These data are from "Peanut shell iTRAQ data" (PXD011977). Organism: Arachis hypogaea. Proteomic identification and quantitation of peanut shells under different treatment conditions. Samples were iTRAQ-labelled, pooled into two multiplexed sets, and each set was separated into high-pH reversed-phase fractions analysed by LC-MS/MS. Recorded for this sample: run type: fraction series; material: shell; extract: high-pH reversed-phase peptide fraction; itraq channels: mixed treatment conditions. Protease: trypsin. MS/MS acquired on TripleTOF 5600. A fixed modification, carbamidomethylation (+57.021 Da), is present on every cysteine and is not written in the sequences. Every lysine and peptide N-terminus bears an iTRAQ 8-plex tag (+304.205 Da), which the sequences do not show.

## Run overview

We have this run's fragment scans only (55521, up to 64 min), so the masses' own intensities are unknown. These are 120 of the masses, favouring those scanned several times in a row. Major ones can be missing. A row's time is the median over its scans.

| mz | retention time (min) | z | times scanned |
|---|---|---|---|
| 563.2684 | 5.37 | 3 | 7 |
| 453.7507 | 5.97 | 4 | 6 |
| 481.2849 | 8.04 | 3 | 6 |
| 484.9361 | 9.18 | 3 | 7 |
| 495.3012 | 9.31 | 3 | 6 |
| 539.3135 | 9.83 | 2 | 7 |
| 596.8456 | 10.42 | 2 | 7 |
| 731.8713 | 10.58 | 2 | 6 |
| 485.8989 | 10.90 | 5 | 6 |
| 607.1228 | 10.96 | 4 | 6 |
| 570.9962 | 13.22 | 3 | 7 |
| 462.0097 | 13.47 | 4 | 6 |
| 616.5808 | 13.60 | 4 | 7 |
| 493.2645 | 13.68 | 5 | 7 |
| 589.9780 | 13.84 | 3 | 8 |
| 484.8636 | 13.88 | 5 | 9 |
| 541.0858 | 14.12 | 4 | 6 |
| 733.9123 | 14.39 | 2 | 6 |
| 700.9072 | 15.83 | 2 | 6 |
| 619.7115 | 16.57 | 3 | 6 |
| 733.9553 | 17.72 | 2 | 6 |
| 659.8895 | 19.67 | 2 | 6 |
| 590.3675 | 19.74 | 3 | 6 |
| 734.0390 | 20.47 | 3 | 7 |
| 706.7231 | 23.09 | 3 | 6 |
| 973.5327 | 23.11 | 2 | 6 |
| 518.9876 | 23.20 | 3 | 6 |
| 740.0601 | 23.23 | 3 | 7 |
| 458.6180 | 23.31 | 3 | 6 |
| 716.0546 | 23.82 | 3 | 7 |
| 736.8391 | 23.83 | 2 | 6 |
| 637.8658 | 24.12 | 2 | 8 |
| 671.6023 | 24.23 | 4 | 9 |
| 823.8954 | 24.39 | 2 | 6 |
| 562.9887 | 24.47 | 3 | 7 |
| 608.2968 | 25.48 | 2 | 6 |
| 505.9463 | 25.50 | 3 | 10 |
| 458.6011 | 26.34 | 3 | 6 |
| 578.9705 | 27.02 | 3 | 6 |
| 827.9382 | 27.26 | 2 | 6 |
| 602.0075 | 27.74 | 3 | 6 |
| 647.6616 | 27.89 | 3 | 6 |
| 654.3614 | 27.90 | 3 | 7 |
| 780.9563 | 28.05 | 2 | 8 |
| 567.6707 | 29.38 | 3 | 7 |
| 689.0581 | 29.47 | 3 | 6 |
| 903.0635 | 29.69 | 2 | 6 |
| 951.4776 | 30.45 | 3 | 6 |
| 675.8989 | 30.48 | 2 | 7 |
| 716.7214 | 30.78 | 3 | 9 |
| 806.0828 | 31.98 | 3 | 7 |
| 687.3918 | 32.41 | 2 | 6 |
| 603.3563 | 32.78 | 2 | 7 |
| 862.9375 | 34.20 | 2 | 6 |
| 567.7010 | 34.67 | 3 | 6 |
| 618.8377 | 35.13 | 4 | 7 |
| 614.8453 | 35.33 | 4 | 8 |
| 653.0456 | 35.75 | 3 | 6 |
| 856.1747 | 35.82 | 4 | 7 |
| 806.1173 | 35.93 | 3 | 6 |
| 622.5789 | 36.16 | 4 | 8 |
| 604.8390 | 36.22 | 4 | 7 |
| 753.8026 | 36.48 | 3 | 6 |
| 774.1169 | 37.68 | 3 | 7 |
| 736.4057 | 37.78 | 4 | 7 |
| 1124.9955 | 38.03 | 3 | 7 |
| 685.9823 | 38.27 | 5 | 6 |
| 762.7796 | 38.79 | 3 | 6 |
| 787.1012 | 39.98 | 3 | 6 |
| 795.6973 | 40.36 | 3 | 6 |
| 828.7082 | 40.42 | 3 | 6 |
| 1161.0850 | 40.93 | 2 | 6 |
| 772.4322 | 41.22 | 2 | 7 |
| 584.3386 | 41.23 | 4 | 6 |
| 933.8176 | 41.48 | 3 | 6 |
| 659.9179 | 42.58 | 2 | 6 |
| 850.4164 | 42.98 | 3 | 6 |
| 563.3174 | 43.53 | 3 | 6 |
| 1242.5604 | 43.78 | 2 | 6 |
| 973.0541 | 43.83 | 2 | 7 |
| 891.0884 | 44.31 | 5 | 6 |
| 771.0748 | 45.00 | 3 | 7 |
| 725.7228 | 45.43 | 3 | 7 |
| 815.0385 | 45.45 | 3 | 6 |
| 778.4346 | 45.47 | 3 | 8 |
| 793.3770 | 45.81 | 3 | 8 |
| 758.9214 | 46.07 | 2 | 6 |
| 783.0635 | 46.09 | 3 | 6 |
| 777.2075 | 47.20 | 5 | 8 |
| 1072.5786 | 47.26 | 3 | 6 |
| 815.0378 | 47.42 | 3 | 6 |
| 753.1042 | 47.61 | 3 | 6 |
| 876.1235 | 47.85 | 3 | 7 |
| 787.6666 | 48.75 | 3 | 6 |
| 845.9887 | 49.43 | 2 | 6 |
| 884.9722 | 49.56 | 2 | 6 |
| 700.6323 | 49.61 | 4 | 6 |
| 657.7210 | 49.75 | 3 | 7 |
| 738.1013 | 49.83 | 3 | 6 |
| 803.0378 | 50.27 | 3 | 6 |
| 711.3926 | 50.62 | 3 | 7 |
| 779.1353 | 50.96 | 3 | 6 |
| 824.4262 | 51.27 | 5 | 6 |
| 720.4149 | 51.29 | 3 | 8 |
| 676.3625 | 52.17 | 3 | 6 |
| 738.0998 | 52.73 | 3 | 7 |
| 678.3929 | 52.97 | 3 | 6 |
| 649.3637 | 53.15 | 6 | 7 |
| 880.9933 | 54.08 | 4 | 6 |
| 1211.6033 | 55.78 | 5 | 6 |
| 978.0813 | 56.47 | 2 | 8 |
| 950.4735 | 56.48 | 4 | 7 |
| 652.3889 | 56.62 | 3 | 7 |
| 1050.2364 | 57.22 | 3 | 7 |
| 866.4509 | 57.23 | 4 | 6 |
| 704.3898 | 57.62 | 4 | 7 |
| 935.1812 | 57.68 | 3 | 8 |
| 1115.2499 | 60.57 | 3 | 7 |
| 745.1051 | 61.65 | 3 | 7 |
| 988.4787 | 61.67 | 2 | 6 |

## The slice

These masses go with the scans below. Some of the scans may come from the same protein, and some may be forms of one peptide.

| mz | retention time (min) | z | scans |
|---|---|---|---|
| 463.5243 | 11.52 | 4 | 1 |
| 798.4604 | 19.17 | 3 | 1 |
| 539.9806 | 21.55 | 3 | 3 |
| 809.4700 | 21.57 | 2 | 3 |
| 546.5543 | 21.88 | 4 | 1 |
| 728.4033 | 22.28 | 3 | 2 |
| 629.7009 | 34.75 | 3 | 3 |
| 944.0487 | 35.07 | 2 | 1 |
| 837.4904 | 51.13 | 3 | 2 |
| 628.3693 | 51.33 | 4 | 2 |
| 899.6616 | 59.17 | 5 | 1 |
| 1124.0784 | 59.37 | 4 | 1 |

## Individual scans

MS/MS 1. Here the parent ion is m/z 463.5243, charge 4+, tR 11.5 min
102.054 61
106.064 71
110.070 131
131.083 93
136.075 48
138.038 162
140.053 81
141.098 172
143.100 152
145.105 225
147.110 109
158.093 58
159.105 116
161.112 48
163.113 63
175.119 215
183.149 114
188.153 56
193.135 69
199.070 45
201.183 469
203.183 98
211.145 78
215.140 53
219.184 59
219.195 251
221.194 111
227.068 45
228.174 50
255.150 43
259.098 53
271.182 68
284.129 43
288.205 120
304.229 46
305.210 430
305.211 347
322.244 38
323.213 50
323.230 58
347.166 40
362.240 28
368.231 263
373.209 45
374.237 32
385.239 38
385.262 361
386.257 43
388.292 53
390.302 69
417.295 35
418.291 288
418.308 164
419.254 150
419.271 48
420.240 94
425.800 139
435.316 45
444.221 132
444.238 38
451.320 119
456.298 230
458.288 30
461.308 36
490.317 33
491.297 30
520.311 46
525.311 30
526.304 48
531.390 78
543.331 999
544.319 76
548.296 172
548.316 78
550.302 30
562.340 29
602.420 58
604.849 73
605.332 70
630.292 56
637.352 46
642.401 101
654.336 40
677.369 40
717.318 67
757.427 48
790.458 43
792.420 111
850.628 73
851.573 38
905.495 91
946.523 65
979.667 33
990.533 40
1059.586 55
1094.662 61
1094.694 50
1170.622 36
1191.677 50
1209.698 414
Top candidate: IKEDDVSAPLR (99%)
Protein: Prolyl endopeptidase (Ahy_B09g099617, A0A444XV98)
Peak assignments: 102.054 is imm. E, 158.093 is y1-NH3, 175.119 is y1, 193.135 is y3(2+), 271.182 is y2-NH3, 288.205 is y2, 368.231 is y3-NH3, 385.262 is y3, 390.302 is a1, 417.295 is b2-NH3(2+), 418.291 is b1, 425.800 is b2(2+), 456.298 is y4, 490.317 is b3(2+), 525.311 is y5-H2O, 526.304 is y5-NH3, 543.331 is y5, 642.401 is y6, 757.427 is y7, 1094.662 is b4, 1191.677 is b5-H2O, 1209.698 is b5

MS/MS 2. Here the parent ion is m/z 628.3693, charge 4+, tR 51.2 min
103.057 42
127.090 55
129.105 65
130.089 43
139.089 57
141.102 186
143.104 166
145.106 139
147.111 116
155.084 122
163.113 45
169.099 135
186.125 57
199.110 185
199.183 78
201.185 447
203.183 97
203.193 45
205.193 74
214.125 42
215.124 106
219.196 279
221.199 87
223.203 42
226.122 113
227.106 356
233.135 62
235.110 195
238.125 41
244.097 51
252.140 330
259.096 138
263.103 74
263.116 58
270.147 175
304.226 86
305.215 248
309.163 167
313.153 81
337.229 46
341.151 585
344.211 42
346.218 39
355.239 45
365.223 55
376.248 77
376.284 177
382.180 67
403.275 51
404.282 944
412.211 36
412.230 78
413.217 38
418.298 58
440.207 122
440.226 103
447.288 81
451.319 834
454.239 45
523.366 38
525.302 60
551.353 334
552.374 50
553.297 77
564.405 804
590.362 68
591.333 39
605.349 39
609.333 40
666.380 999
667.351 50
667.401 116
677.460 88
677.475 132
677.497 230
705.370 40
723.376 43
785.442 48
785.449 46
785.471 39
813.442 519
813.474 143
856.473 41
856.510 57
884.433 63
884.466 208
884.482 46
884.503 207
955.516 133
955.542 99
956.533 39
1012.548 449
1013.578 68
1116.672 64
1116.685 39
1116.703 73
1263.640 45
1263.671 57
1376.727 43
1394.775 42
Top candidate: VFN(+0.98)FAAGPATLPENVLLK (99%)
Protein: Phosphoserine aminotransferase (Ahy_Scaffold1g107191, A0A444WUY4)
Peak assignments: 270.147 is PAT internal, 305.215 is whole tag, 376.284 is a1, 404.282 is b1, 451.319 is y1, 551.353 is b2, 553.297 is PENVL internal, 564.405 is y2, 666.380 is b3, 677.497 is y3, 785.449 is a4, 813.442 is b4, 884.482 is b5, 955.516 is b6, 1012.548 is b7, 1116.685 is y7, 1263.671 is b10-H2O, 1376.727 is b11-H2O, 1394.775 is b11

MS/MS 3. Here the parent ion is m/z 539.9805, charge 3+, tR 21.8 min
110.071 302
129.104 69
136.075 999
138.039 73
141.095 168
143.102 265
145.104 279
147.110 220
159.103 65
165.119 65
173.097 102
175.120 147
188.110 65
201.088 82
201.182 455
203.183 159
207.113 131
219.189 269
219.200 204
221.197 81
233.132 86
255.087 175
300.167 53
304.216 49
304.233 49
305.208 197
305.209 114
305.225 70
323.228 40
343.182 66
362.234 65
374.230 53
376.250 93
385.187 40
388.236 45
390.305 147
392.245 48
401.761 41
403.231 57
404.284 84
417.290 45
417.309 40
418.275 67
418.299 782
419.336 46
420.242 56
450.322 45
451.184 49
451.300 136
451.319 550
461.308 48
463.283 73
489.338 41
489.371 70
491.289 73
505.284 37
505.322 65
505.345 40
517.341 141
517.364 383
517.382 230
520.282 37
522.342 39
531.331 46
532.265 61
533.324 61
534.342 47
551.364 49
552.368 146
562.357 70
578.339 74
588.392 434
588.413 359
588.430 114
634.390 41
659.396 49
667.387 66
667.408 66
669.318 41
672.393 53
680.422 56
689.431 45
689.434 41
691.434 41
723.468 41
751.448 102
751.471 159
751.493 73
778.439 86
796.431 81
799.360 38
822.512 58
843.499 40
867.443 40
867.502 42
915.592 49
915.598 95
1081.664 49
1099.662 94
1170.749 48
Top candidate: LVAYAEDTK (99%)
Protein: Prolyl endopeptidase (Ahy_B09g099617, A0A444XV98)
Peak assignments: 136.075 is imm. Y, 390.305 is a1, 418.299 is b1, 451.319 is y1, 489.371 is a2, 517.364 is b2, 552.368 is y2, 588.392 is b3, 667.387 is y3, 723.468 is a4, 751.471 is b4, 778.439 is y4-H2O, 796.431 is y4, 822.512 is b5

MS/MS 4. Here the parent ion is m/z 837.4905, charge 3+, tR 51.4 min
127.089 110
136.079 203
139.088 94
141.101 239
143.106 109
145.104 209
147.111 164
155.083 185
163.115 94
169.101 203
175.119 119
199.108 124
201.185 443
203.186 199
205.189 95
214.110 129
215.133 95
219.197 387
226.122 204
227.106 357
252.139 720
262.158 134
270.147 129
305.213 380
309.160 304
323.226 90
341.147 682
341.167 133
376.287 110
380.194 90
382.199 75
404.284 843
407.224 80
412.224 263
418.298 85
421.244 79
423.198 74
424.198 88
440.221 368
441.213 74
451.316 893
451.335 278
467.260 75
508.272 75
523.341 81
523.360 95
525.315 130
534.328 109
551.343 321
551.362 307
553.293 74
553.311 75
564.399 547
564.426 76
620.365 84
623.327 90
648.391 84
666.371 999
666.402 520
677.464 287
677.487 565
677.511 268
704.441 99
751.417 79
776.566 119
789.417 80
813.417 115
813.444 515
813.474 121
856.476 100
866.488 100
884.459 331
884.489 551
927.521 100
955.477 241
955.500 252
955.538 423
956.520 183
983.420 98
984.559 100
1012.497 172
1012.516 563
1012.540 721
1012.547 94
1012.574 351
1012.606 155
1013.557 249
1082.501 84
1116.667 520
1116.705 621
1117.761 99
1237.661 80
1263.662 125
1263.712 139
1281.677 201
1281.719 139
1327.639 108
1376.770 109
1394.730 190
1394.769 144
The same neutral mass as scan 2, at another charge and at about the same time. Recurring here: that scan's b5, b6, b7, b11, y1, y2, y3 and y7.
Top candidate: VFN(+0.98)FAAGPATLPENVLLK (99%)
Protein: Phosphoserine aminotransferase (Ahy_Scaffold1g107191, A0A444WUY4)
Peak assignments: 270.147 is PAT internal, 305.213 is whole tag, 341.147 is PEN internal, 376.287 is a1, 404.284 is b1, 451.316 is y1, 523.360 is a2, 551.343 is b2, 564.399 is y2, 666.371 is b3, 677.487 is y3, 776.566 is y4, 813.444 is b4, 866.488 is b5-H2O, 884.489 is b5, 927.521 is a6, 955.500 is b6, 1012.540 is b7, 1116.705 is y7, 1263.662 is b10-H2O, 1281.677 is b10, 1376.770 is b11-H2O, 1394.769 is b11

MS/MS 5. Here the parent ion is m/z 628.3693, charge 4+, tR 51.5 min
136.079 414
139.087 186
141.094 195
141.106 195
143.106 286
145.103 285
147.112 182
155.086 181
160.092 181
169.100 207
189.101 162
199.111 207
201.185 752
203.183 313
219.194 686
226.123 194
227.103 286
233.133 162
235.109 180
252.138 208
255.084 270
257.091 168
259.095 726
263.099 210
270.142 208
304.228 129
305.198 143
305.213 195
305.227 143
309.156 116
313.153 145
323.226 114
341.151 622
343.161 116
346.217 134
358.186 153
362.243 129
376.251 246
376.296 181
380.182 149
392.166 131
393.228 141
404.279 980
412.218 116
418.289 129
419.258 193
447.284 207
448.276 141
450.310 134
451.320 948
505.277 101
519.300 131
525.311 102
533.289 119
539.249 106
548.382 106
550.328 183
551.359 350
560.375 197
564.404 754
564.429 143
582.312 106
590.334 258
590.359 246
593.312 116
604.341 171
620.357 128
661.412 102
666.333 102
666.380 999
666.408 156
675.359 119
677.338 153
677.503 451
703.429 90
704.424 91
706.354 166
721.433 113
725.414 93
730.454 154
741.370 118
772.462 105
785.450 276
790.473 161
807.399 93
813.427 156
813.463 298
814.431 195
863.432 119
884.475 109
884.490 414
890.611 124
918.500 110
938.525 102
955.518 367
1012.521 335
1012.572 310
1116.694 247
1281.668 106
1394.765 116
Same precursor as scan 2 and at about the same time. Shared peaks include scan 2's b2, b3, b5, b6, b11, y1, y2 and y7.
Top candidate: VFN(+0.98)FAAGPATLPENVLLK (99%)
Protein: Phosphoserine aminotransferase (Ahy_Scaffold1g107191, A0A444WUY4)
Peak assignments: 305.213 is whole tag, 343.161 is ENV internal, 404.279 is b1, 451.320 is y1, 550.328 is y7-NH3(2+), 551.359 is b2, 564.404 is y2, 666.380 is b3, 884.475 is b5, 890.611 is y5, 955.518 is b6, 1012.521 is b7, 1116.694 is y7, 1281.668 is b10, 1394.765 is b11

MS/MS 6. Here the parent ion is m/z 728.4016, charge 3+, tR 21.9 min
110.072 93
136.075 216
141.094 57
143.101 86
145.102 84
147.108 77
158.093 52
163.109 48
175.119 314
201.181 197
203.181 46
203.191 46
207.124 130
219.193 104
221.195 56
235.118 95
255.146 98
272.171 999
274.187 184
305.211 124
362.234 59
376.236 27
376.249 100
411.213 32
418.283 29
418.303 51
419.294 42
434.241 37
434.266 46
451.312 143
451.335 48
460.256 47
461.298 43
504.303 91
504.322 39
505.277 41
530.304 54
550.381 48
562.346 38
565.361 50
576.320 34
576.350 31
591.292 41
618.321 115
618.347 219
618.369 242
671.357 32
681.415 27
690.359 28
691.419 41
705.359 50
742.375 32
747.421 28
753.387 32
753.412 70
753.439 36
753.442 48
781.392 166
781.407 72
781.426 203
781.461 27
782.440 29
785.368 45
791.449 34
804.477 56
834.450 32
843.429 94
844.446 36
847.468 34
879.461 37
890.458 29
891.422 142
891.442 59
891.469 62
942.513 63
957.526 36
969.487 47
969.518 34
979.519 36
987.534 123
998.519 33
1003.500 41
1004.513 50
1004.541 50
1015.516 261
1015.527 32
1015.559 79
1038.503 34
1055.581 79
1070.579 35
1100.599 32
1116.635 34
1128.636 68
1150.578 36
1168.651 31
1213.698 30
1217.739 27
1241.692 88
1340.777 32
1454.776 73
Top candidate: AQNYPHILVTAGLNDPR (99%)
Protein: Prolyl endopeptidase (Ahy_B09g099617, A0A444XV98)
Peak assignments: 110.072 is imm. H, 136.075 is imm. Y, 158.093 is y1-NH3, 175.119 is y1, 255.146 is y2-NH3, 272.171 is y2, 305.211 is whole tag, 376.249 is b1, 504.303 is b2, 576.320 is y11-NH3(2+), 618.347 is b3, 671.357 is y6, 742.375 is y7, 781.407 is b4, 843.429 is y8, 942.513 is y9, 987.534 is a6, 998.519 is b6-NH3, 1015.527 is b6, 1055.581 is y10, 1168.651 is y11, 1213.698 is a8, 1241.692 is b8, 1340.777 is b9

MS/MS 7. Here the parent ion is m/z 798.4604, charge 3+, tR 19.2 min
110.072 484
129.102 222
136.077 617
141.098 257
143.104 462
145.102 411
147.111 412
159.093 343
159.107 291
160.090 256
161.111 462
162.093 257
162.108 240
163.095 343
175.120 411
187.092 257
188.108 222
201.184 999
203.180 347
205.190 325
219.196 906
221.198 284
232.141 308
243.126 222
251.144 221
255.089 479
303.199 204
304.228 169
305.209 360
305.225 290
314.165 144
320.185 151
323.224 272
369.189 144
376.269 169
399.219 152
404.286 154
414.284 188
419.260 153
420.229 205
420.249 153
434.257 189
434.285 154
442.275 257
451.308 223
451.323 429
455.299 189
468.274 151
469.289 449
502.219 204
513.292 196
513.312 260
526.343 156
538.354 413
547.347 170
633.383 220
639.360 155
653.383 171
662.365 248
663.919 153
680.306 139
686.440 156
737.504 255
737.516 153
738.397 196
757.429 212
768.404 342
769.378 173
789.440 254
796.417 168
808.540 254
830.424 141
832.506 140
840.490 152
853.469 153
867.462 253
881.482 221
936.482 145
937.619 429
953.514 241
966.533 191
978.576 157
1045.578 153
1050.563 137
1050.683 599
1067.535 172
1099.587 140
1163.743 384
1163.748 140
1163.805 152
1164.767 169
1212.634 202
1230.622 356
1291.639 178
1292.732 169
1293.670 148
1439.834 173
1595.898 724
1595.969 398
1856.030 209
Top candidate: KAEILYN(+0.98)AIDDSK (65%)
Protein: Phosphoserine aminotransferase (Ahy_Scaffold1g107191, A0A444WUY4), if the peptide is right
Peak assignments: 136.077 is imm. Y, 434.285 is y1-NH3, 451.323 is y1, 538.354 is y2, 653.383 is y3, 663.919 is b6(2+), 737.516 is b1, 768.404 is y4, 808.540 is b2, 881.482 is y5, 1050.683 is b4, 1067.535 is y7, 1163.748 is b5, 1230.622 is y8, 1856.030 is b11

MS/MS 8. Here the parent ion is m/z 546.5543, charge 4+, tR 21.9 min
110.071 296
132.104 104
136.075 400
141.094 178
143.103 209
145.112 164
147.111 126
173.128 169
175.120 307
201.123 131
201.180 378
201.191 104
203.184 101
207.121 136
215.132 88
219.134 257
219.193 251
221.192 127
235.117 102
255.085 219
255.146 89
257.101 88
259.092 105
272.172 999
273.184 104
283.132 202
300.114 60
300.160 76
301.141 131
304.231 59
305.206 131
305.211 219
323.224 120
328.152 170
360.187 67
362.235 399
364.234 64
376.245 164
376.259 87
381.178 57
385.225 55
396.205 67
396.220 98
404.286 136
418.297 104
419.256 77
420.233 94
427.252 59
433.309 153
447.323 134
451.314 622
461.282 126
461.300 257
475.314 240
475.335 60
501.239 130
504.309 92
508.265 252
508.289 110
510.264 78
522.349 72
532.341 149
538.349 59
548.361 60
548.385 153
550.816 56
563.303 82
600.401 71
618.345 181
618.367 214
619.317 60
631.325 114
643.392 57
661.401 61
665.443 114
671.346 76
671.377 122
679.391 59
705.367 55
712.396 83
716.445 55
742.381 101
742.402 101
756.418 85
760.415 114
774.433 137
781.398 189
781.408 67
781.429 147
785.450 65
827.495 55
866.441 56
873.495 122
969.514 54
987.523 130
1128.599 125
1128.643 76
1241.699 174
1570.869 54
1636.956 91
Same neutral mass as scan 6, in a different charge state and at about the same time. Shared peaks include scan 6's b2, b3, b4, b8, y1, y2, y6 and y7.
Top candidate: AQNYPHILVTAGLNDPR (99%)
Protein: Prolyl endopeptidase (Ahy_B09g099617, A0A444XV98)
Peak assignments: 110.071 is imm. H, 136.075 is imm. Y, 175.120 is y1, 255.146 is y2-NH3, 272.172 is y2, 305.211 is whole tag, 364.234 is HIL internal, 376.245 is b1, 461.282 is PHIL internal, 501.239 is y4, 504.309 is b2, 508.265 is b6(2+), 618.345 is b3, 661.401 is PHILVT internal, 671.346 is y6, 712.396 is b10-H2O(2+), 742.381 is y7, 774.433 is y14-H2O(2+), 781.408 is b4, 785.450 is b12(2+), 1128.599 is b7, 1241.699 is b8

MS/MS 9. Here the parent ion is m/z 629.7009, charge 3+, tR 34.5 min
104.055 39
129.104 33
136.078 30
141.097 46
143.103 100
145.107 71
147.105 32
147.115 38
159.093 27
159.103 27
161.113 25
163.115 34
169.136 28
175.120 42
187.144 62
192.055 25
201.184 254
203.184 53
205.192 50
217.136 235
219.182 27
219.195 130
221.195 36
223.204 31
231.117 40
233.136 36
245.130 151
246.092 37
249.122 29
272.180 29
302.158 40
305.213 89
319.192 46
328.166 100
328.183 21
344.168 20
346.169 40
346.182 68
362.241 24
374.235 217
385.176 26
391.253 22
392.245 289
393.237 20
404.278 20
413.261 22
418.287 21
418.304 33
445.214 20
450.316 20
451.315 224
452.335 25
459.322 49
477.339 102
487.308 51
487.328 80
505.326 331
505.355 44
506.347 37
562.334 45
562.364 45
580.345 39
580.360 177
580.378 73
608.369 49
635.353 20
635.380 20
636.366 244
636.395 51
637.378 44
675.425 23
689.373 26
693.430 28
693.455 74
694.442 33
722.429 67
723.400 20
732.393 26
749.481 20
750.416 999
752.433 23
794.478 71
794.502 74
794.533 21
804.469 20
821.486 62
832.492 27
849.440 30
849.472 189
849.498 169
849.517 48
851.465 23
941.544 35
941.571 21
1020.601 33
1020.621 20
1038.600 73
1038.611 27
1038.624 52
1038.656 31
Top candidate: SLMNVPFTLEK (99%)
Protein: Phosphoserine aminotransferase (Ahy_Scaffold1g107191, A0A444WUY4)
Peak assignments: 104.055 is imm. M, 217.136 is LM-CO internal, 245.130 is LM internal, 246.092 is MN internal, 249.122 is FT internal, 305.213 is whole tag, 392.245 is b1, 451.315 is y1, 477.339 is a2, 505.326 is b2, 580.360 is y2, 608.369 is a3, 636.366 is b3, 675.425 is y3-H2O, 693.455 is y3, 732.393 is b4-H2O, 750.416 is b4, 794.502 is y4, 821.486 is a5, 849.472 is b5, 941.571 is y5, 1020.601 is y6-H2O, 1038.611 is y6

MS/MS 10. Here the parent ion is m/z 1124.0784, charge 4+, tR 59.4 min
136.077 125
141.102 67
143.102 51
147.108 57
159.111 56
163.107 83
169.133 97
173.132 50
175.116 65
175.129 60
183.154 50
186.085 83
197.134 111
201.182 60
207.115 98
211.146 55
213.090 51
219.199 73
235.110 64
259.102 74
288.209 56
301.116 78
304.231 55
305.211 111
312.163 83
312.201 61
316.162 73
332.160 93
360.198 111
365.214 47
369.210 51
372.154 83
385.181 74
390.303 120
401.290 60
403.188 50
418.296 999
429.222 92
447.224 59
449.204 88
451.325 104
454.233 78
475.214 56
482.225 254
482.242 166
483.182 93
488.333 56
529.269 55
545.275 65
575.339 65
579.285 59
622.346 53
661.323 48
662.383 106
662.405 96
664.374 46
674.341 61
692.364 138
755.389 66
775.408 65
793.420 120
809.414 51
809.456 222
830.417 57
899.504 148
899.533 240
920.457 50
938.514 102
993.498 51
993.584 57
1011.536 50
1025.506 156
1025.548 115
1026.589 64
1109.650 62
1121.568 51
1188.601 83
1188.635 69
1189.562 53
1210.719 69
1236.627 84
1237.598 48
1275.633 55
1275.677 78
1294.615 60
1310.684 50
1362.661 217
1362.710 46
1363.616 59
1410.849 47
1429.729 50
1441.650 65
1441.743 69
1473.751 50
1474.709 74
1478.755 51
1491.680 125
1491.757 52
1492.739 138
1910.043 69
Top candidate: LPPTGEPLTSLQDGQAVSFVDPVYSVESSYSEFSSSILR (90%)
Protein: Prolyl endopeptidase (Ahy_B09g099617, A0A444XV98)
Peak assignments: 136.077 is imm. Y, 175.116 is y1, 301.116 is QDG internal, 305.211 is whole tag, 372.154 is DGQA internal, 390.303 is a1, 401.290 is y3, 418.296 is b1, 447.224 is PVYS internal, 449.204 is SFVD internal, 482.225 is PPTGE internal, 662.383 is y6, 809.456 is y7, 899.504 is b6, 1025.506 is y9, 1109.650 is b8, 1188.601 is y10, 1210.719 is b9, 1275.633 is y11, 1362.661 is y12, 1491.680 is y13, 1910.043 is b16

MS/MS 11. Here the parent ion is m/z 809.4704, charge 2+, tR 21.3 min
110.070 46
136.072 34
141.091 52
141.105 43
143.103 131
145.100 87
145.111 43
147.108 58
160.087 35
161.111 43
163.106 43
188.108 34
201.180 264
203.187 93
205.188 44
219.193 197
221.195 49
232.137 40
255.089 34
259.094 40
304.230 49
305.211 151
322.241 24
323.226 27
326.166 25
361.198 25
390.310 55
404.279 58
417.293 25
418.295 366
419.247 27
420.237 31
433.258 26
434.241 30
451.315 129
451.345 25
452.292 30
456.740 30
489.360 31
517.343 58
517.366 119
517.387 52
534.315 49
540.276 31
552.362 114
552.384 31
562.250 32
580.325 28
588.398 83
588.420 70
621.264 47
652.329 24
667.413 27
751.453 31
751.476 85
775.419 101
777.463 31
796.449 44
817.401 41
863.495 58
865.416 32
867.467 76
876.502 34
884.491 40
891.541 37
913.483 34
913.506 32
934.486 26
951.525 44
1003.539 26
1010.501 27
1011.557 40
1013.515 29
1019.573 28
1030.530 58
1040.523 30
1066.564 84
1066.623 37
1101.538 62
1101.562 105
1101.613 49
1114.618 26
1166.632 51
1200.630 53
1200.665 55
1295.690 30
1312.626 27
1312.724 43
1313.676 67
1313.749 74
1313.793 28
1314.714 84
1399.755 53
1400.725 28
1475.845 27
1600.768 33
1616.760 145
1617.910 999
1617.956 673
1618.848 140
Same neutral mass as scan 3, at another charge. Recurring here: scan 3's b1, b2, b3, b4, y1 and y2.
Top candidate: LVAYAEDTK (99%)
Protein: Prolyl endopeptidase (Ahy_B09g099617, A0A444XV98)
Peak assignments: 305.211 is whole tag, 418.295 is b1, 434.241 is y5(2+), 451.315 is y1, 489.360 is a2, 517.366 is b2, 552.362 is y2, 588.398 is b3, 751.453 is b4, 867.467 is y5, 951.525 is b6, 1013.515 is y6-NH3, 1030.530 is y6, 1066.564 is b7, 1101.562 is y7, 1200.630 is y8, 1617.910 is p

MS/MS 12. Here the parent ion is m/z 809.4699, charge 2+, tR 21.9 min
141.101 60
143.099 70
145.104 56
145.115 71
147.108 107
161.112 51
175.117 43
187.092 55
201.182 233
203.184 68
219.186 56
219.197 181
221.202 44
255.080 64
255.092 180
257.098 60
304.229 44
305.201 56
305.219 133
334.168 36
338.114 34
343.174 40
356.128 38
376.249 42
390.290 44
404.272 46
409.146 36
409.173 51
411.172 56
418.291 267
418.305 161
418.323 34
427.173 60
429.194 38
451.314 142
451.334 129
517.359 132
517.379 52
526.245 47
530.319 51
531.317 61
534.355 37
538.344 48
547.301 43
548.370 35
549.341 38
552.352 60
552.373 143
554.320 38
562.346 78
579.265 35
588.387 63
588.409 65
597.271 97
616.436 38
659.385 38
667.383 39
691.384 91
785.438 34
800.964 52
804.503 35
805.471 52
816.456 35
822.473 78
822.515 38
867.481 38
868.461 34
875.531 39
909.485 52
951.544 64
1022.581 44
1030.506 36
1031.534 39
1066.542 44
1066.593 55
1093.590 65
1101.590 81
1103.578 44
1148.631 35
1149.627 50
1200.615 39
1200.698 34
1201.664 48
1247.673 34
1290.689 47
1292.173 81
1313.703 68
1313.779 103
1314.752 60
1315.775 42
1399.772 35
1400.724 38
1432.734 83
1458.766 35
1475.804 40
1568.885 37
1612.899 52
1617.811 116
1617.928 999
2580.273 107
Same precursor as scan 11. Recurring here: that scan's b1, b2, b3, b6, y1, y2 and y5.
Top candidate: LVAYAEDTK (99%)
Protein: Prolyl endopeptidase (Ahy_B09g099617, A0A444XV98)
Peak assignments: 418.291 is b1, 451.314 is y1, 517.359 is b2, 534.355 is y2-H2O, 552.373 is y2, 588.409 is b3, 667.383 is y3, 800.964 is p-NH3(2+), 804.503 is b5-H2O, 822.515 is b5, 867.481 is y5, 951.544 is b6, 1066.593 is b7, 1101.590 is y7, 1149.627 is b8-H2O

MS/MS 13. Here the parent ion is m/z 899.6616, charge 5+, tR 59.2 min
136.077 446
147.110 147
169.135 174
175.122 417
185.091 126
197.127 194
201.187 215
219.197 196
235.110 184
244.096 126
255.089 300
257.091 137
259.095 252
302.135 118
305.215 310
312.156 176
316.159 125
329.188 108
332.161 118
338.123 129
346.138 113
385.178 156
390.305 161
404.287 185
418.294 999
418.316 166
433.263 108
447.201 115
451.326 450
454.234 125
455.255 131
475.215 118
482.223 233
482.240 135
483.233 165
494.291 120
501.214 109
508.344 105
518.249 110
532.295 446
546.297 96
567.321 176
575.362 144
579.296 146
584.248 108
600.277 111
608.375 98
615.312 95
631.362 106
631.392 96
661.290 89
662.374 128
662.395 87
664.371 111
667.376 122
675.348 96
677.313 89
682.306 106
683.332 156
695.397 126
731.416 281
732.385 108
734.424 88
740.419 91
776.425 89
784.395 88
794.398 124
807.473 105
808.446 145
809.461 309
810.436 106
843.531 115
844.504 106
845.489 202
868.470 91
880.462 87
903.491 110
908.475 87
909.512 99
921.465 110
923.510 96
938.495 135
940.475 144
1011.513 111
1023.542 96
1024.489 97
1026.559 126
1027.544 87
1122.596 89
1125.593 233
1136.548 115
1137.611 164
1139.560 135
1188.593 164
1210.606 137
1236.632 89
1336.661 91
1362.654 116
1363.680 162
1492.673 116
Top candidate: LPPTGEPLTSLQDGQAVSFVDPVYSVESSYSEFSSSILR with an M+1 precursor (55%)
Protein: Prolyl endopeptidase (Ahy_B09g099617, A0A444XV98), if the peptide is right
Peak assignments: 136.077 is imm. Y, 175.122 is y1, 305.215 is whole tag, 312.156 is VDP internal, 390.305 is a1, 418.294 is b1, 482.223 is PPTGE internal, 546.297 is PVYSV internal, 575.362 is y5, 662.374 is y6, 809.461 is y7, 921.465 is y8-NH3, 938.495 is y8, 1188.593 is y10, 1362.654 is y12

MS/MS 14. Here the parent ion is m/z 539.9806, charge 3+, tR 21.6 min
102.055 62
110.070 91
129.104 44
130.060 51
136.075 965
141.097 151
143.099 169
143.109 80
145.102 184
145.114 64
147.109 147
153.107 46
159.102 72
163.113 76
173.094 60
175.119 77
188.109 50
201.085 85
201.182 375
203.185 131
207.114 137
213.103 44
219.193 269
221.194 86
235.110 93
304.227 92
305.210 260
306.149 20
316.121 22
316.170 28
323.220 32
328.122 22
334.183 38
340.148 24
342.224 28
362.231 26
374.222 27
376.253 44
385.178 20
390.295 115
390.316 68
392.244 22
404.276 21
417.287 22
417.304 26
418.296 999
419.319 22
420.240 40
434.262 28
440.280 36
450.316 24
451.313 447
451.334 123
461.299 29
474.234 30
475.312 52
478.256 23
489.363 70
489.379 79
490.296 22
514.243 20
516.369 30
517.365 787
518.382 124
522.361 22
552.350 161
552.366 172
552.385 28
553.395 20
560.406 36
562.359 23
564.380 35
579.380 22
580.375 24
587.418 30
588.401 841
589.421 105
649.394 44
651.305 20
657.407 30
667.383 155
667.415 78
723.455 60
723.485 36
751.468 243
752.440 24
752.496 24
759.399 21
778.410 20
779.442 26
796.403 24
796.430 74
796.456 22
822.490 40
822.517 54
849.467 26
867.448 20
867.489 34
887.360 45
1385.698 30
Same precursor as scan 3 and at about the same time. Shared peaks include scan 3's b1, b2, b3, b4, y1, y2, y3 and y4.
Top candidate: LVAYAEDTK (99%)
Protein: Prolyl endopeptidase (Ahy_B09g099617, A0A444XV98)
Peak assignments: 102.055 is imm. E, 136.075 is imm. Y, 201.085 is AE internal, 305.210 is whole tag, 390.295 is a1, 418.296 is b1, 451.313 is y1, 489.363 is a2, 517.365 is b2, 552.366 is y2, 560.406 is a3, 588.401 is b3, 649.394 is y3-H2O, 667.383 is y3, 751.468 is b4, 778.410 is y4-H2O, 796.430 is y4, 822.490 is b5, 849.467 is y5-H2O, 867.489 is y5

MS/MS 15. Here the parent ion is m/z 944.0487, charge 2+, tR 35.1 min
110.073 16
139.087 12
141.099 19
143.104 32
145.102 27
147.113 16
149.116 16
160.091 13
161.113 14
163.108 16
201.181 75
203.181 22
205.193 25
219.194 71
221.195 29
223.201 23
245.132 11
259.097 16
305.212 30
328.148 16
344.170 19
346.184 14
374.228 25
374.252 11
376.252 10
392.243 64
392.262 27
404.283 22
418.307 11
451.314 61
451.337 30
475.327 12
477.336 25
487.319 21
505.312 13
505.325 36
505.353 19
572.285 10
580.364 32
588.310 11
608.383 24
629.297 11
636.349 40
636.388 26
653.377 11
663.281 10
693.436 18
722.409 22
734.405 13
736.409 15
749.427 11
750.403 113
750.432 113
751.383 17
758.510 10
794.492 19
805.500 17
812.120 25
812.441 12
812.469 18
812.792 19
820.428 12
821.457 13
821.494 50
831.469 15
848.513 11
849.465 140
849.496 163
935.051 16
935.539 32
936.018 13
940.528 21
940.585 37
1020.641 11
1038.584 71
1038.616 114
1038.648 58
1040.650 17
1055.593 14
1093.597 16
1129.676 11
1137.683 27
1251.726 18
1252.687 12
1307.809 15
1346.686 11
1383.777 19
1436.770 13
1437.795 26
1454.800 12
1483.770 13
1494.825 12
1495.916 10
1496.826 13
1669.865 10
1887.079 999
The same neutral mass as scan 9, at another charge. The peaks in common include that scan's b1, b2, b4, b5, y1, y2, y4 and y6.
Top candidate: SLMNVPFTLEK (99%)
Protein: Phosphoserine aminotransferase (Ahy_Scaffold1g107191, A0A444WUY4)
Peak assignments: 305.212 is whole tag, 392.243 is b1, 451.314 is y1, 477.336 is a2, 487.319 is b2-H2O, 505.325 is b2, 580.364 is y2, 608.383 is a3, 693.436 is y3, 750.403 is b4, 794.492 is y4, 831.469 is b5-H2O, 849.465 is b5, 935.051 is p-H2O(2+), 935.539 is p-NH3(2+), 1038.616 is y6, 1093.597 is b7, 1137.683 is y7, 1251.726 is y8, 1436.770 is b10, 1887.079 is p

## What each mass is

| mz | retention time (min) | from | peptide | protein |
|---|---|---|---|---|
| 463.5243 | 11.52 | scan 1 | IKEDDVSAPLR | Prolyl endopeptidase (A0A444XV98) |
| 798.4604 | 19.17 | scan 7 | KAEILYN(+0.98)AIDDSK (uncertain) | Phosphoserine aminotransferase (A0A444WUY4), if the peptide is right |
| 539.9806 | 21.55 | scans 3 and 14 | LVAYAEDTK | Prolyl endopeptidase (A0A444XV98) |
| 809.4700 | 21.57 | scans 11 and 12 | LVAYAEDTK | Prolyl endopeptidase (A0A444XV98) |
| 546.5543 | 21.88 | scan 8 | AQNYPHILVTAGLNDPR | Prolyl endopeptidase (A0A444XV98) |
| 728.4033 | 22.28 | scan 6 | AQNYPHILVTAGLNDPR | Prolyl endopeptidase (A0A444XV98) |
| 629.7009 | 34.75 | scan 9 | SLMNVPFTLEK | Phosphoserine aminotransferase (A0A444WUY4) |
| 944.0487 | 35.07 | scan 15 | SLMNVPFTLEK | Phosphoserine aminotransferase (A0A444WUY4) |
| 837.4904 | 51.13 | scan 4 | VFN(+0.98)FAAGPATLPENVLLK | Phosphoserine aminotransferase (A0A444WUY4) |
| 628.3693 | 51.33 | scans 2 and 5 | VFN(+0.98)FAAGPATLPENVLLK | Phosphoserine aminotransferase (A0A444WUY4) |
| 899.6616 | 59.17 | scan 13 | LPPTGEPLTSLQDGQAVSFVDPVYSVESSYSEFSSSILR with an M+1 precursor (uncertain) | Prolyl endopeptidase (A0A444XV98), if the peptide is right |
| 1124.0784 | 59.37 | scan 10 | LPPTGEPLTSLQDGQAVSFVDPVYSVESSYSEFSSSILR | Prolyl endopeptidase (A0A444XV98) |

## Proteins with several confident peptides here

- Scans 1, 3, 6, 8, 10, 11, 12 and 14: 4 peptides of Prolyl endopeptidase (Ahy_B09g099617, A0A444XV98). These scans cover residues 139-149, 224-232, 428-466 and 695-711 of its 776 residues. Scan 13 may belong here too.
- Scans 2, 4, 5, 9 and 15: 2 peptides of Phosphoserine aminotransferase (Ahy_Scaffold1g107191, A0A444WUY4). These scans cover residues 66-83 and 357-367 of its 423 residues. Scan 7 may belong here too.